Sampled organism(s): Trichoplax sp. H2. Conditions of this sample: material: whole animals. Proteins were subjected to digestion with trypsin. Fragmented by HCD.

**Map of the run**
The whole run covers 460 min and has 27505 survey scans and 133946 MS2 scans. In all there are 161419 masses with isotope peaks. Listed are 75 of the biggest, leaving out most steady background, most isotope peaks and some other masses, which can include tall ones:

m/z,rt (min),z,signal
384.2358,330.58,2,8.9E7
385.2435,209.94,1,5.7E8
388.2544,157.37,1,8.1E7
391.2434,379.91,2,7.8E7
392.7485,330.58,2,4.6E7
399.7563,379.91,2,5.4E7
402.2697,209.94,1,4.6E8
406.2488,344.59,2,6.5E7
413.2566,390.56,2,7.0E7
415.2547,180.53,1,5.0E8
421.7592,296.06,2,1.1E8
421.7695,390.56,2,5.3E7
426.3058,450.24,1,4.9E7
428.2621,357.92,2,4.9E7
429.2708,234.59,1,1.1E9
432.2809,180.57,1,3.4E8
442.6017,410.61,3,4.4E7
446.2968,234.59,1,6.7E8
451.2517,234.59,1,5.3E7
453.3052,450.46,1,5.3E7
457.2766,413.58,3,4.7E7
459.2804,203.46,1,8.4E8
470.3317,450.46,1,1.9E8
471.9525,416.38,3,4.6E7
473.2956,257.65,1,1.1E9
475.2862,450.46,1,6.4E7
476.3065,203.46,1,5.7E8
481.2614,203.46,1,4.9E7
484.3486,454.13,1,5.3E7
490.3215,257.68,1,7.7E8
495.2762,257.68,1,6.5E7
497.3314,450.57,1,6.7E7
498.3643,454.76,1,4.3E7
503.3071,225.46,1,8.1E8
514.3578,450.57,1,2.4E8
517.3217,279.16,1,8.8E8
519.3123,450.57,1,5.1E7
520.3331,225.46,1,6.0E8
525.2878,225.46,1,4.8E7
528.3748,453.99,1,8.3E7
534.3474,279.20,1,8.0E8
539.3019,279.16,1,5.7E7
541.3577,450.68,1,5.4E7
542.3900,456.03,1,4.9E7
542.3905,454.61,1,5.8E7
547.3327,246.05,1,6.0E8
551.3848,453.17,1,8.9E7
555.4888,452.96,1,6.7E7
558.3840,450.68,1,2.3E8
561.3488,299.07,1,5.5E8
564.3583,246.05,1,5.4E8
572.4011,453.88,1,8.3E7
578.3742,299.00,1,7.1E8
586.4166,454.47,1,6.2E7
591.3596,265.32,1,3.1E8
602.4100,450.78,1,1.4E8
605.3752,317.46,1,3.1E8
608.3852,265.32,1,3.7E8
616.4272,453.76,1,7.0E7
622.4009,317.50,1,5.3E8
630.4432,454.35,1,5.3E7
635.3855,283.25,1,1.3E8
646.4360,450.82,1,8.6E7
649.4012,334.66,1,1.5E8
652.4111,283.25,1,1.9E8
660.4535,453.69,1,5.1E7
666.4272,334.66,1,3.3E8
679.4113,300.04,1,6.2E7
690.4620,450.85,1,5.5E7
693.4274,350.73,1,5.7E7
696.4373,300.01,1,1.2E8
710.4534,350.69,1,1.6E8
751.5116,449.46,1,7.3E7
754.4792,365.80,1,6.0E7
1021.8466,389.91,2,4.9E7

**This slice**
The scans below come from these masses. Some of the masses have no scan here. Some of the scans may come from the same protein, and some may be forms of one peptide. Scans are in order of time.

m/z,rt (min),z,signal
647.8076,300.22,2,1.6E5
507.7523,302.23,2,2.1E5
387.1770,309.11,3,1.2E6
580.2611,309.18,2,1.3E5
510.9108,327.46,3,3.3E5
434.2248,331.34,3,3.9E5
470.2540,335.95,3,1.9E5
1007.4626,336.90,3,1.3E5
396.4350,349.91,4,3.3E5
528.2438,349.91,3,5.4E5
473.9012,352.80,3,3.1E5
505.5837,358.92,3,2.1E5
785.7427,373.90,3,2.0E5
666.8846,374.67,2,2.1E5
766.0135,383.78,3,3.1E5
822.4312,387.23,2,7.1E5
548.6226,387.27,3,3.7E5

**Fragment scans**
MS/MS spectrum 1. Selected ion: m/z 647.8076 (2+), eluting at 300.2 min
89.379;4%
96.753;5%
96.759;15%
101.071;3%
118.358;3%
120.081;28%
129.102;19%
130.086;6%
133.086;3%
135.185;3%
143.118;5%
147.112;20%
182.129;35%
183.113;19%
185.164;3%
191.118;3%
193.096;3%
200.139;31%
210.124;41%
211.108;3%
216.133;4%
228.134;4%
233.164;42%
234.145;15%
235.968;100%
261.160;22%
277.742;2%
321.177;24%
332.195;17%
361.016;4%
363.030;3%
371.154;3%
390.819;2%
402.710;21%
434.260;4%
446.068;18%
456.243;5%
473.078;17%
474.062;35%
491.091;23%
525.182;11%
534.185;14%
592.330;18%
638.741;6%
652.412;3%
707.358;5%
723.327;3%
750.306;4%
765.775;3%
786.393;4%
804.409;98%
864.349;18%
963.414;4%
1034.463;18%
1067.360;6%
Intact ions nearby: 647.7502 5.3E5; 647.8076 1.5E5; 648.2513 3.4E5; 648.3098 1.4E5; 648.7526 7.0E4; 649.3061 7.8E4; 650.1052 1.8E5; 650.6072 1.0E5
Ion assignments: 147.11 = y1 +K, 750.31 = y6, 864.35 = y7 +N, 963.41 = y8 +V, 1034.46 = y9 +A, 261.16 = b2 +LF, 332.20 = b3 +A, 129.10 = y1-H2O, 130.09 = y1-NH3, 233.16 = a2, 120.08 = imm. F
Candidates, best first:
#1 LFAVNC[Carbamidomethyl]NEAEK - 0.99
Source protein: Thioredoxin domain-containing protein (TRIADDRAFT_53799, B3RQ72, Trichoplax adhaerens)

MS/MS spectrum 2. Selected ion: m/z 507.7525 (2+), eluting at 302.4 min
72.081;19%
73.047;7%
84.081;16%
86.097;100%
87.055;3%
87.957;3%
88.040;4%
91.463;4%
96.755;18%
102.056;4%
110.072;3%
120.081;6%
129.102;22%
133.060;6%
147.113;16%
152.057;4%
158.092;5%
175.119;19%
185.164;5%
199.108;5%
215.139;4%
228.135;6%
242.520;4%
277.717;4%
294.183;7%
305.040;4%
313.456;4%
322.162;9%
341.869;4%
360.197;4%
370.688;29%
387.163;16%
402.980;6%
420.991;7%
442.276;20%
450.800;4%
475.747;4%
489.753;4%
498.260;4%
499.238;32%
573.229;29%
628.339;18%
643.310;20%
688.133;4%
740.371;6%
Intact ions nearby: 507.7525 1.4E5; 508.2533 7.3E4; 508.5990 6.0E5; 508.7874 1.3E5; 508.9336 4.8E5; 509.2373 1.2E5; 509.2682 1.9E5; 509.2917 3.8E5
Ion assignments: 175.12 = y1 +R, 442.28 = y4 +PLG, 628.34 = y6 +GE, 387.16 = b3 +RDD, 573.23 = b5 +GE, 158.09 = y1-NH3, 499.24 = p-NH3++, 86.10 = imm. L/I, 88.04 = imm. D, 102.06 = imm. E
Candidates, best first:
#1 RDDGEPLGR - 0.80
Source protein: Hsp90 (TRIADDRAFT_57068, B3S0J1, Trichoplax adhaerens), if the peptide is right

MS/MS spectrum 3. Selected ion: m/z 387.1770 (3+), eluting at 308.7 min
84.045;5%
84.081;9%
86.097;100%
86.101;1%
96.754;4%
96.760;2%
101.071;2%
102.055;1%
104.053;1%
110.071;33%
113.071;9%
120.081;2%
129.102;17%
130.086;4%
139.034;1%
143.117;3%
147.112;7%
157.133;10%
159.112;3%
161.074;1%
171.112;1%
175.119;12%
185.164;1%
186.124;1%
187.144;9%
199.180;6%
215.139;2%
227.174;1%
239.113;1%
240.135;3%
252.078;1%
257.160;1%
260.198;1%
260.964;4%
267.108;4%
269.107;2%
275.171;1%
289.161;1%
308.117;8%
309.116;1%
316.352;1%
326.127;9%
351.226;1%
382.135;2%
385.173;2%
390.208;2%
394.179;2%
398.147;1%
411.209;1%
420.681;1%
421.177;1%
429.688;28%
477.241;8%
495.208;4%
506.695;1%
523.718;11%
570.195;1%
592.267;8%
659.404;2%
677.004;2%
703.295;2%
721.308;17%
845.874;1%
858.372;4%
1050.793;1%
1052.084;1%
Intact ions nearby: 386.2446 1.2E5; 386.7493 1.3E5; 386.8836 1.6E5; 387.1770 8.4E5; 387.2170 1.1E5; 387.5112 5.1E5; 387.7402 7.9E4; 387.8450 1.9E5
Ion assignments: 175.12 = y1 +R, 289.16 = y2 +N, 390.21 = y3 +T, 477.24 = y4 +S, 592.27 = y5 +D, 721.31 = y6 +E, 858.37 = y7 +H, 429.69 = y7++, 495.21 = y8++ +M, 523.72 = y9++ +G, 171.11 = b2 +LG, 703.30 = y6-H2O, 420.68 = y7-H2O++, 421.18 = y7-NH3++, 143.12 = a2, 239.11 = internal-HE-CO, 267.11 = internal-HE, 269.11 = internal-MH, 326.13 = internal-GMH, 382.14 = internal-HED, 398.15 = internal-MHE, 84.05 = imm. E-H2O, 86.10 = imm. L/I, 102.06 = imm. E, 104.05 = imm. M, 110.07 = imm. H
Candidates, best first:
#1 LGMHEDSTNR - 0.99
Source protein: Hsp90 (TRIADDRAFT_57068, B3S0J1, Trichoplax adhaerens)

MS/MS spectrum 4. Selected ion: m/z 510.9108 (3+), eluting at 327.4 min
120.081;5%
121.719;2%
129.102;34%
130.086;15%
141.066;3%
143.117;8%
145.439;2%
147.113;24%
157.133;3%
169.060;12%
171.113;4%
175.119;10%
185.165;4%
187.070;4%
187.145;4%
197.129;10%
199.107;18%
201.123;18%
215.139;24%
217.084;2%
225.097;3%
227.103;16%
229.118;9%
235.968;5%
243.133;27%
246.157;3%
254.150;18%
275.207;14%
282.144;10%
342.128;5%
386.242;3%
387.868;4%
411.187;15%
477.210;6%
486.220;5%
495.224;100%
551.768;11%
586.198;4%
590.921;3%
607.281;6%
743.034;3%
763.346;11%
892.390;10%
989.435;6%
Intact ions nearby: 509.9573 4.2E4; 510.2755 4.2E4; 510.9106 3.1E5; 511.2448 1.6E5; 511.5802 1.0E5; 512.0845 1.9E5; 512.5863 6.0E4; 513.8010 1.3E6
Ion assignments: 147.11 = y1 +K, 275.21 = y2 +K, 763.35 = y6, 892.39 = y7 +E, 989.44 = y8 +P, 495.22 = y8++, 551.77 = y9++ +L, 187.07 = b2 +EG, 129.10 = y1-H2O, 130.09 = y1-NH3, 386.24 = y3-H2O, 486.22 = y8-H2O++, 607.28 = y10-H2O++, 169.06 = b2-H2O, 282.14 = b3-H2O, 411.19 = b4-H2O, 143.12 = internal-GL-CO, 171.11 = internal-GL, 199.11 = internal-PE-CO, 215.14 = internal-LE-CO, 227.10 = internal-PE, 243.13 = internal-LE, 342.13 = internal-PED, 586.20 = internal-PEDED
Candidates, best first:
#1 EGLELPEDEDEKK - 0.99
Source protein: Hsp90 (TRIADDRAFT_57068, B3S0J1, Trichoplax adhaerens)

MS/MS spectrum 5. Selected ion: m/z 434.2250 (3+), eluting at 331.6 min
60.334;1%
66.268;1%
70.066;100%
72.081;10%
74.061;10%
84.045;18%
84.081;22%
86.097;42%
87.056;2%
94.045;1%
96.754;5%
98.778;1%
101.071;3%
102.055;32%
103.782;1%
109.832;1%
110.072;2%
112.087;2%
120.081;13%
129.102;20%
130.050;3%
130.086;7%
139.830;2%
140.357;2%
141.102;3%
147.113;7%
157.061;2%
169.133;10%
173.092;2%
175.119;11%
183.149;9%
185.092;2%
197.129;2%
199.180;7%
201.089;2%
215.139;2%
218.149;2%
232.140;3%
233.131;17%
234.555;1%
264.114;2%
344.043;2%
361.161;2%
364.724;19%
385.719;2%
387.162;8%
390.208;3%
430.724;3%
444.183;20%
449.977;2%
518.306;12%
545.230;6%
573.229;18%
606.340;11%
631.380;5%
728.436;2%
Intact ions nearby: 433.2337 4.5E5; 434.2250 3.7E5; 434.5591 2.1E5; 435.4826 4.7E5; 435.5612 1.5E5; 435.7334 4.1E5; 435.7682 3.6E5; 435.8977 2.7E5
Ion assignments: 147.11 = y1 +K, 74.06 = y1++, 518.31 = y5, 631.38 = y6 +L, 728.44 = y7 +P, 364.72 = y7++, 387.16 = b3 +RDD, 444.18 = b4 +G, 573.23 = b5 +E, 129.10 = y1-H2O, 130.09 = y1-NH3, 545.23 = a5, 70.07 = imm. P, 84.05 = imm. E-H2O, 84.08 = imm. K-NH3, 86.10 = imm. L/I, 102.06 = imm. E, 112.09 = imm. R-NH3
Candidates, best first:
#1 RDDGEPLGRGTK - 0.99
Source protein: Hsp90 (TRIADDRAFT_57068, B3S0J1, Trichoplax adhaerens)

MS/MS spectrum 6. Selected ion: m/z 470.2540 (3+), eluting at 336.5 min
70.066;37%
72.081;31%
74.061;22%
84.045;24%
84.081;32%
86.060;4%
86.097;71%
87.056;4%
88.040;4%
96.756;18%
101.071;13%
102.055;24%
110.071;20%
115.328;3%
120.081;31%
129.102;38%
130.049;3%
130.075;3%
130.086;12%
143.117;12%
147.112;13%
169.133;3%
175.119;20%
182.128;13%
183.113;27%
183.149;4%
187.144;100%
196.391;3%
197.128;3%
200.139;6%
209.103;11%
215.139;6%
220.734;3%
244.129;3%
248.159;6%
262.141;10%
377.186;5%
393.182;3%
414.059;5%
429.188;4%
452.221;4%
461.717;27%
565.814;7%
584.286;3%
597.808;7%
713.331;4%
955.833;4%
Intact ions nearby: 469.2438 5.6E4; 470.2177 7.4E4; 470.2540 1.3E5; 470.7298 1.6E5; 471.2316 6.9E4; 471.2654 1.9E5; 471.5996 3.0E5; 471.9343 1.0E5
Ion assignments: 147.11 = y1 +K, 74.06 = y1++, 248.16 = y2 +T, 452.22 = y4 +GM[Oxidation], 597.81 = y11++, 215.14 = b2 +TL, 129.10 = y1-H2O, 130.09 = y1-NH3, 377.19 = y3-H2O, 565.81 = y11-CH4SO++, 197.13 = b2-H2O, 187.14 = a2, 84.08 = imm. K-NH3, 86.10 = imm. L/I, 88.04 = imm. D
Candidates, best first:
#1 TLTIRDSGIGM[Oxidation]TK - 0.60
Source protein: Hsp90 (TRIADDRAFT_57068, B3S0J1, Trichoplax adhaerens), if the peptide is right

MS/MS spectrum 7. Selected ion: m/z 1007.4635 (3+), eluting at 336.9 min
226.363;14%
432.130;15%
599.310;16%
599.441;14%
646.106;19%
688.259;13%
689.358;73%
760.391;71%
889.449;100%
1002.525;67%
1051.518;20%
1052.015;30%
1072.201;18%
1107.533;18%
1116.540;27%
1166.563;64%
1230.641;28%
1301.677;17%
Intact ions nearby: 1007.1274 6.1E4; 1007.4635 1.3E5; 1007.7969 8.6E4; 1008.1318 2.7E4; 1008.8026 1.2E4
Ion assignments: 689.36 = y7, 760.39 = y8 +A, 889.45 = y9 +E, 1002.53 = y10 +L, 1230.64 = y12 +EV, 1301.68 = y13 +A, 1051.52 = y20++, 1166.56 = y22++ +TE, 432.13 = b4, 688.26 = b6 +QQ, 1107.53 = y21-NH3++, 1052.02 = y20++ M+1
Candidates, best first:
#1 SNDDQQTESNEVENKAEVLEAGTDVAAR with an M+1 precursor - 0.90
Source protein: Thioredoxin domain-containing protein (TRIADDRAFT_53799, B3RQ72, Trichoplax adhaerens)

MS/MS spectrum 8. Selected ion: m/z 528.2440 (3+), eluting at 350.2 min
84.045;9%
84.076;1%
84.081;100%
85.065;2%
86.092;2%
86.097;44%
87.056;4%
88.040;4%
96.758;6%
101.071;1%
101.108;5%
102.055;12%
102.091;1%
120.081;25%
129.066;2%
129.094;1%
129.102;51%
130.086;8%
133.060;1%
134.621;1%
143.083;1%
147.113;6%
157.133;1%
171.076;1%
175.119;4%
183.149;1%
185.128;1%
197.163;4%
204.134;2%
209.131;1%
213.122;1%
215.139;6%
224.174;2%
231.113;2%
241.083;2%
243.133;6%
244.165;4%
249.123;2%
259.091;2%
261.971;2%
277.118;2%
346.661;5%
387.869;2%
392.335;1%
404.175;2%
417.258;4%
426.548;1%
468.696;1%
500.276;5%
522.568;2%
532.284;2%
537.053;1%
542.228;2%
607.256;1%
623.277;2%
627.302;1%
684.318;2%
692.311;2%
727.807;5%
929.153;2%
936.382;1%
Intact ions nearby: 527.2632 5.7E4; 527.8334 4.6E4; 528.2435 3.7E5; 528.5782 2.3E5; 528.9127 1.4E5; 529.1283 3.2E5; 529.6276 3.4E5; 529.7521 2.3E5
Ion assignments: 147.11 = y1 +K, 417.26 = y3 +RN, 209.13 = y3++, 532.28 = y4 +D, 692.31 = y5 +C[Carbamidomethyl], 346.66 = y5++, 404.18 = y6++ +D, 936.38 = y7 +E, 468.70 = y7++, 542.23 = y8++ +F, 727.81 = y11++ +LEE, 500.28 = b4, 129.10 = y1-H2O, 130.09 = y1-NH3, 224.17 = b2-H2O, 101.11 = a1, 522.57 = p-NH3+++, 84.05 = imm. E-H2O, 84.08 = imm. K-NH3, 86.10 = imm. L/I, 87.06 = imm. N, 88.04 = imm. D, 102.06 = imm. E, 120.08 = imm. F
Candidates, best first:
#1 KLEEFEDC[Carbamidomethyl]DRNK - 0.99
Source protein: Proteasome subunit alpha type (TRIADDRAFT_33023, B3SC20, Trichoplax adhaerens)

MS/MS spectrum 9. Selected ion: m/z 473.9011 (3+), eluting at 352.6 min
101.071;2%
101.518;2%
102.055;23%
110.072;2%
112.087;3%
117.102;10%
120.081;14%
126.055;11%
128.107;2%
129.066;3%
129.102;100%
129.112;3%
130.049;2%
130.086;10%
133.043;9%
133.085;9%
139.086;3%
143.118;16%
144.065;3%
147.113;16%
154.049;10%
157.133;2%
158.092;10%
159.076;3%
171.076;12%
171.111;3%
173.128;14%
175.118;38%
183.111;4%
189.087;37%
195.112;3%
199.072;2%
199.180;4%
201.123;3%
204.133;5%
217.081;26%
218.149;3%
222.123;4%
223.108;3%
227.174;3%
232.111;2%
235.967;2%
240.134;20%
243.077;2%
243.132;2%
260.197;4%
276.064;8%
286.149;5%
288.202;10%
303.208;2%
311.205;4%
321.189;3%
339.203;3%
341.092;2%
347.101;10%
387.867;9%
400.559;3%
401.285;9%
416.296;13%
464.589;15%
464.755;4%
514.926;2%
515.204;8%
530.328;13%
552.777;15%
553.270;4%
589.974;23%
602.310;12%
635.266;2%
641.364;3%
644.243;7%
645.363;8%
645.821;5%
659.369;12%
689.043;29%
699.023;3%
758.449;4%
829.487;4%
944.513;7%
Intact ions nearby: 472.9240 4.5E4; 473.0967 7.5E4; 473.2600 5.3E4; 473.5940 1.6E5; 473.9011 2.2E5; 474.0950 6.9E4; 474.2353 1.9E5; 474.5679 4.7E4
Ion assignments: 175.12 = y1 +R, 288.20 = y2 +I, 401.29 = y3 +L, 530.33 = y4 +E, 659.37 = y5 +E, 602.31 = y9++, 645.82 = y10++ +S, 217.08 = b2 +ES, 158.09 = y1-NH3, 641.36 = y5-H2O, 199.07 = b2-H2O, 515.20 = b4-H2O, 644.24 = b5-H2O, 102.06 = a1, 189.09 = a2, 112.09 = imm. R-NH3, 129.11 = imm. R, 133.04 = imm. C(cam)
Candidates, best first:
#1 ESC[Carbamidomethyl]REVEELIR - 0.99
Source protein: TraB domain-containing protein (TRIADDRAFT_56379, B3RXZ0, Trichoplax adhaerens)

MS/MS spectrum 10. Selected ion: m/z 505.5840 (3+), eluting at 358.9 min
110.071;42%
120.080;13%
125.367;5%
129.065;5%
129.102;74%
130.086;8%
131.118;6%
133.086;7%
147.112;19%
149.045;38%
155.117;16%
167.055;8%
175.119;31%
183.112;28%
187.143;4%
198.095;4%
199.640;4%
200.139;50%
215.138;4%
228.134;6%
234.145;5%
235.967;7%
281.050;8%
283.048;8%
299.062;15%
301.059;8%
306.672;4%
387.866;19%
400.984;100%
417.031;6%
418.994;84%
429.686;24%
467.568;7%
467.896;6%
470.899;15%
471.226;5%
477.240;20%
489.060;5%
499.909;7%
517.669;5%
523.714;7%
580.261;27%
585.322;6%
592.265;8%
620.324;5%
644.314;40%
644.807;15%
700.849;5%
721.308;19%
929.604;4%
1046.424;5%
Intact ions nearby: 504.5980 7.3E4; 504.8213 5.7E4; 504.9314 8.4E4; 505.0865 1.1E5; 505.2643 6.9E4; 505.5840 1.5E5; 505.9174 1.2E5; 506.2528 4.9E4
Relative to scan 3, this peptide measures about 355.22 Da heavier. Shared peaks include scan 3's y1, y4, y5, y6, y7++ and y9++.
Ion assignments: 175.12 = y1 +R, 477.24 = y4 +STN, 592.27 = y5 +D, 721.31 = y6 +E, 429.69 = y7++ +H, 1046.42 = y9 +GM, 523.71 = y9++, 580.26 = y10++ +L, 644.31 = y11++ +K, 700.85 = y12++ +L, 467.57 = y12+++, 228.13 = b2 +NL, 200.14 = a2, 499.91 = p-NH3+++, 110.07 = imm. H
Candidates, best first:
#1 NLKLGMHEDSTNR - 0.99
Source protein: Hsp90 (TRIADDRAFT_57068, B3S0J1, Trichoplax adhaerens)

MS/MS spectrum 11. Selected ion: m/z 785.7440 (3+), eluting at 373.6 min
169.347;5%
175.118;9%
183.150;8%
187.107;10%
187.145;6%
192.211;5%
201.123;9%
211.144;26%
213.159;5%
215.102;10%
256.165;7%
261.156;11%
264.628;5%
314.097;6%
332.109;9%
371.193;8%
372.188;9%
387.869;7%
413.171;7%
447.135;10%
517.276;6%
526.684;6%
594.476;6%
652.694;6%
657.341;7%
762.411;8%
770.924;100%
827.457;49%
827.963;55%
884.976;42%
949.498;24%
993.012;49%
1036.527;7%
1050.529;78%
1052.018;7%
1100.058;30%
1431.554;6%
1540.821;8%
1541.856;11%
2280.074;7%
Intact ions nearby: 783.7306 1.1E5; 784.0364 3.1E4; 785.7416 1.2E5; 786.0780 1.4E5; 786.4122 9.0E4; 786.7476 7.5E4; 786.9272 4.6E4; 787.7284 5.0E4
Ion assignments: 261.16 = y2 +NK, 517.28 = y4 +QQ, 1540.82 = y13, 770.92 = y13++, 827.46 = y14++ +L, 884.98 = y15++ +D, 949.50 = y16++ +E, 993.01 = y17++ +S, 1050.53 = y18++ +D, 1100.06 = y19++ +V, 256.17 = b3 +GVV, 371.19 = b4 +D, 372.19 = y3-NH3, 657.34 = y11-NH3++, 762.41 = y13-NH3++, 183.15 = internal-LP-CO, 187.11 = internal-VD-CO, 201.12 = internal-IS, 211.14 = internal-LP, 215.10 = internal-VD, 314.10 = internal-DSE-H2O, 332.11 = internal-DSE, 447.14 = internal-DSED, 827.96 = y14++ M+1
Candidates, best first:
#1 GVVDSEDLPLNISRETLQQNK - 0.90
Source protein: Hsp90 (TRIADDRAFT_57068, B3S0J1, Trichoplax adhaerens)

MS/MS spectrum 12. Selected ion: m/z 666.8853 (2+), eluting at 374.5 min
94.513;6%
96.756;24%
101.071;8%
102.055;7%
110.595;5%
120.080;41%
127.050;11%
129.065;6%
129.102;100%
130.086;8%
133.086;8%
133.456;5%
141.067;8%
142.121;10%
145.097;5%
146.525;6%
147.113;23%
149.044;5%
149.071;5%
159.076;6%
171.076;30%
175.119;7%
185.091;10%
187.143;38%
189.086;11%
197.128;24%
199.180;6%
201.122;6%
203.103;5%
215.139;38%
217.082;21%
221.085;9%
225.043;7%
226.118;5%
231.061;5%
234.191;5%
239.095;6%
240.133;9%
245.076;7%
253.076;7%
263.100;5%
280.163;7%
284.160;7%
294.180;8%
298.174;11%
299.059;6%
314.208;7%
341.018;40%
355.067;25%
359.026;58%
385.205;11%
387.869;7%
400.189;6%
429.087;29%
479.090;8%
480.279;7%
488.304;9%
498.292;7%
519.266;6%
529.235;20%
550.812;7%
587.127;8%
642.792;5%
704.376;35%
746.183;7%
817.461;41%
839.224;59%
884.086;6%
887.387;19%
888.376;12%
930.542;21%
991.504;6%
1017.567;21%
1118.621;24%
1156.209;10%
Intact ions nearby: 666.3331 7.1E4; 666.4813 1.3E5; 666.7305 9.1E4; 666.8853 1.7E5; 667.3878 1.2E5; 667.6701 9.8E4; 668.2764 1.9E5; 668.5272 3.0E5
Ion assignments: 147.11 = y1 +K, 488.30 = y4 +VIE, 704.38 = y6 +TD, 817.46 = y7 +I, 930.54 = y8 +L, 1017.57 = y9 +S, 1118.62 = y10 +T, 215.14 = b2 +LT, 129.10 = y1-H2O, 130.09 = y1-NH3, 550.81 = y10-H2O++, 197.13 = b2-H2O, 298.17 = b3-H2O, 385.21 = b4-H2O, 498.29 = b5-H2O, 187.14 = a2, 102.06 = imm. E
Candidates, best first:
#1 LTTSLITDVIEK - 0.99
Source protein: Uncharacterized protein (TRIADDRAFT_52145, B3RLW4, Trichoplax adhaerens)

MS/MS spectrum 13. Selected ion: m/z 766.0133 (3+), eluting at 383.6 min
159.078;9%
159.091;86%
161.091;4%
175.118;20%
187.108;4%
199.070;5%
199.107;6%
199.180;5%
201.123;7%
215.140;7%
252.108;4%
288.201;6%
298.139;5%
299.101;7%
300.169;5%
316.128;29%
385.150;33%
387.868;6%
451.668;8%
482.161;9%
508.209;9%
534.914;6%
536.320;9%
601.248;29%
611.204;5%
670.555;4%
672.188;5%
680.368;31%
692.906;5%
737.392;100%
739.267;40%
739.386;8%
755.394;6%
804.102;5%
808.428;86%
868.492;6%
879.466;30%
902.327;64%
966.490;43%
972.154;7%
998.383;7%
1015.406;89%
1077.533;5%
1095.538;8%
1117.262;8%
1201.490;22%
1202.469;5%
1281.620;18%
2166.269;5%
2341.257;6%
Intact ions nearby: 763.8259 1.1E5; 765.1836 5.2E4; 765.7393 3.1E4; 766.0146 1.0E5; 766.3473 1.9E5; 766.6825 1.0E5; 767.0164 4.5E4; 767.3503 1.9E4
Ion assignments: 175.12 = y1 +R, 288.20 = y2 +I, 536.32 = y4 +FT, 680.37 = y6 +GS, 737.39 = y7 +G, 808.43 = y8 +A, 879.47 = y9 +A, 966.49 = y10 +S, 1095.54 = y11 +E, 1281.62 = y12 +W, 252.11 = b2 +HN, 482.16 = b4 +DD, 611.20 = b5 +E, 739.27 = b6 +Q, 902.33 = b7 +Y, 451.67 = b7++, 1015.41 = b8 +I, 508.21 = b8++, 1201.49 = b9 +W, 601.25 = b9++, 1077.53 = y11-H2O, 998.38 = b8-NH3, 159.08 = internal-SA, 215.14 = internal-TI, 300.17 = internal-IW, 316.13 = internal-WE, 159.09 = imm. W
Candidates, best first:
#1 HNDDEQYIWESAAGGSFTIR - 0.99
Source protein: Hsp90 (TRIADDRAFT_57068, B3S0J1, Trichoplax adhaerens)

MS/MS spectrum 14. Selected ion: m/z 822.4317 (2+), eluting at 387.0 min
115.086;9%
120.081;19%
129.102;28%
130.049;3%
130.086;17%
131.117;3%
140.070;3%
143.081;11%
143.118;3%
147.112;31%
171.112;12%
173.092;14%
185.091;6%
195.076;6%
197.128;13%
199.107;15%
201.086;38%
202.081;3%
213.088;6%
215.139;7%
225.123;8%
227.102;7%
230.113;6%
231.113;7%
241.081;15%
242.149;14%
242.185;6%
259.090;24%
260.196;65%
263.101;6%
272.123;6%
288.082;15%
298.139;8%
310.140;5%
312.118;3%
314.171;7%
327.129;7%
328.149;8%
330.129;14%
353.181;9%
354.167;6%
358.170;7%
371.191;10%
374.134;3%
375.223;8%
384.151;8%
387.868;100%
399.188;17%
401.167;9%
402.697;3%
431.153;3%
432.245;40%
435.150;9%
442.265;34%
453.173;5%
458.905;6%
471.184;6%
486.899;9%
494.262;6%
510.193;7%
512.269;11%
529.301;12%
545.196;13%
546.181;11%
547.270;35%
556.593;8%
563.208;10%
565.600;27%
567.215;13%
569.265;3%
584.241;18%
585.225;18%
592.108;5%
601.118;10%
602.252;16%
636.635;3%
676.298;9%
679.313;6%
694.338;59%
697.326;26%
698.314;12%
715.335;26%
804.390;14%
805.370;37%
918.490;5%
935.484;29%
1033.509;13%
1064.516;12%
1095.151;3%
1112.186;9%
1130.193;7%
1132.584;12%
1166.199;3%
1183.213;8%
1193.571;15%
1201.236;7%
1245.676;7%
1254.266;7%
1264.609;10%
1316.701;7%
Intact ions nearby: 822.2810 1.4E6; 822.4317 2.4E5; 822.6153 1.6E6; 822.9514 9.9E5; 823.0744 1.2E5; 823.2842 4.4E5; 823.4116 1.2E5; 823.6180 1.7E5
Ion assignments: 147.11 = y1 +K, 442.27 = y4 +PPT, 529.30 = y5 +S, 918.49 = y8 +FLE, 1033.51 = y9 +D, 1132.58 = y10 +V, 1245.68 = y11 +L, 1316.70 = y12 +A, 199.11 = b2 +TP, 328.15 = b3 +E, 399.19 = b4 +A, 512.27 = b5 +L, 129.10 = y1-H2O, 130.09 = y1-NH3, 310.14 = b3-H2O, 494.26 = b5-H2O, 171.11 = a2, 371.19 = a4, 120.08 = imm. F
Candidates, best first:
#1 TPEALVDFLESPPTK - 0.99
Source protein: Thioredoxin domain-containing protein (TRIADDRAFT_53799, B3RQ72, Trichoplax adhaerens)

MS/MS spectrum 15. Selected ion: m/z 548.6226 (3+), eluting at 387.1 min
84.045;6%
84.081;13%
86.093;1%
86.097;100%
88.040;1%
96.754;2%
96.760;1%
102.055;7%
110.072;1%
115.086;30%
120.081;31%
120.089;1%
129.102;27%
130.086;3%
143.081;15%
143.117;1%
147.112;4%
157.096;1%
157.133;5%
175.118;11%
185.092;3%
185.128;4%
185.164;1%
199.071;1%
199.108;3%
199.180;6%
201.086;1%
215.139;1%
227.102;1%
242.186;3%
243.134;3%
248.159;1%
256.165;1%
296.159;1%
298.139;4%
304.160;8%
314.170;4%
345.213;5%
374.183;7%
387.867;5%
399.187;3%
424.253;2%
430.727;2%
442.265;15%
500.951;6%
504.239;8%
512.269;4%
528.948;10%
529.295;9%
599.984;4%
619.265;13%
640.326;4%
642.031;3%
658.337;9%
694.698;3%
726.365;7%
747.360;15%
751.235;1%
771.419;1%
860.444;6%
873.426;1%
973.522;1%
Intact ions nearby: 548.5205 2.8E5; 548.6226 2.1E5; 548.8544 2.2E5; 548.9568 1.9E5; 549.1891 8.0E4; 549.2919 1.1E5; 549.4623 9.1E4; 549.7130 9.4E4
Same neutral mass as scan 14, in a different charge state and at about the same time. The peaks in common include that scan's b2, b4, b5, y1, y4 and y5.
Ion assignments: 147.11 = y1 +K, 248.16 = y2 +T, 345.21 = y3 +P, 442.27 = y4 +P, 529.30 = y5 +S, 658.34 = y6 +E, 771.42 = y7 +L, 199.11 = b2 +TP, 399.19 = b4 +EA, 512.27 = b5 +L, 726.37 = b7 +VD, 873.43 = b8 +F, 129.10 = y1-H2O, 130.09 = y1-NH3, 424.25 = y4-H2O, 640.33 = y6-H2O, 157.10 = internal-SP-CO, 157.13 = internal-AL-CO, 185.09 = internal-SP, 185.13 = internal-AL, 201.09 = internal-EA, 215.14 = internal-LE-CO, 227.10 = internal-PE, 243.13 = internal-LE, 296.16 = internal-PPT, 298.14 = internal-PEA, 314.17 = internal-EAL, 84.05 = imm. E-H2O, 84.08 = imm. K-NH3, 86.10 = imm. L/I, 88.04 = imm. D, 102.06 = imm. E, 120.08 = imm. F
Candidates, best first:
#1 TPEALVDFLESPPTK - 0.99
Source protein: Thioredoxin domain-containing protein (TRIADDRAFT_53799, B3RQ72, Trichoplax adhaerens)

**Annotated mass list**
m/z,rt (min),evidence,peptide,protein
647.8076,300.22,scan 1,LFAVNC[Carbamidomethyl]NEAEK,Thioredoxin domain-containing protein (B3RQ72)
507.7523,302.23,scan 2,RDDGEPLGR (uncertain),"Hsp90 (B3S0J1), if the peptide is right"
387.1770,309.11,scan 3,LGMHEDSTNR,Hsp90 (B3S0J1)
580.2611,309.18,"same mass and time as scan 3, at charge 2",LGMHEDSTNR,Hsp90 (B3S0J1)
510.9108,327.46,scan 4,EGLELPEDEDEKK,Hsp90 (B3S0J1)
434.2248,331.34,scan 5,RDDGEPLGRGTK,Hsp90 (B3S0J1)
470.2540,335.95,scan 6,TLTIRDSGIGM[Oxidation]TK (uncertain),"Hsp90 (B3S0J1), if the peptide is right"
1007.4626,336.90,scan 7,SNDDQQTESNEVENKAEVLEAGTDVAAR with an M+1 precursor,Thioredoxin domain-containing protein (B3RQ72)
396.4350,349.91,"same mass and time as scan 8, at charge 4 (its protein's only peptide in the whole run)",KLEEFEDC[Carbamidomethyl]DRNK,Proteasome subunit alpha type (B3SC20) (rests on one peptide)
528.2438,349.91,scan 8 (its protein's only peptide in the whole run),KLEEFEDC[Carbamidomethyl]DRNK,Proteasome subunit alpha type (B3SC20) (rests on one peptide)
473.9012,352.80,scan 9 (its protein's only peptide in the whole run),ESC[Carbamidomethyl]REVEELIR,TraB domain-containing protein (B3RXZ0) (rests on one peptide)
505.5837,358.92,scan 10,NLKLGMHEDSTNR,Hsp90 (B3S0J1)
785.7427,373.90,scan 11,GVVDSEDLPLNISRETLQQNK,Hsp90 (B3S0J1)
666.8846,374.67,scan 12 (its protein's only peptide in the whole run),LTTSLITDVIEK,Uncharacterized protein (B3RLW4) (rests on one peptide)
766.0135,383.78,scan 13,HNDDEQYIWESAAGGSFTIR,Hsp90 (B3S0J1)
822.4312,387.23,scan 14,TPEALVDFLESPPTK,Thioredoxin domain-containing protein (B3RQ72)
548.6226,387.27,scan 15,TPEALVDFLESPPTK,Thioredoxin domain-containing protein (B3RQ72)

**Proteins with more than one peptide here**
- Scans 1, 7, 14 and 15: 3 peptides of Thioredoxin domain-containing protein (TRIADDRAFT_53799, B3RQ72, Trichoplax adhaerens). These scans cover residues 383-393, 447-474 and 722-736 of its 794 residues.
- Scans 3, 4, 5, 10, 11 and 13: 6 peptides of Hsp90 (TRIADDRAFT_57068, B3S0J1, Trichoplax adhaerens). These scans cover residues 149-180, 379-399, 436-448 and 539-551 of its 722 residues. Scans 2 and 6 may belong here too.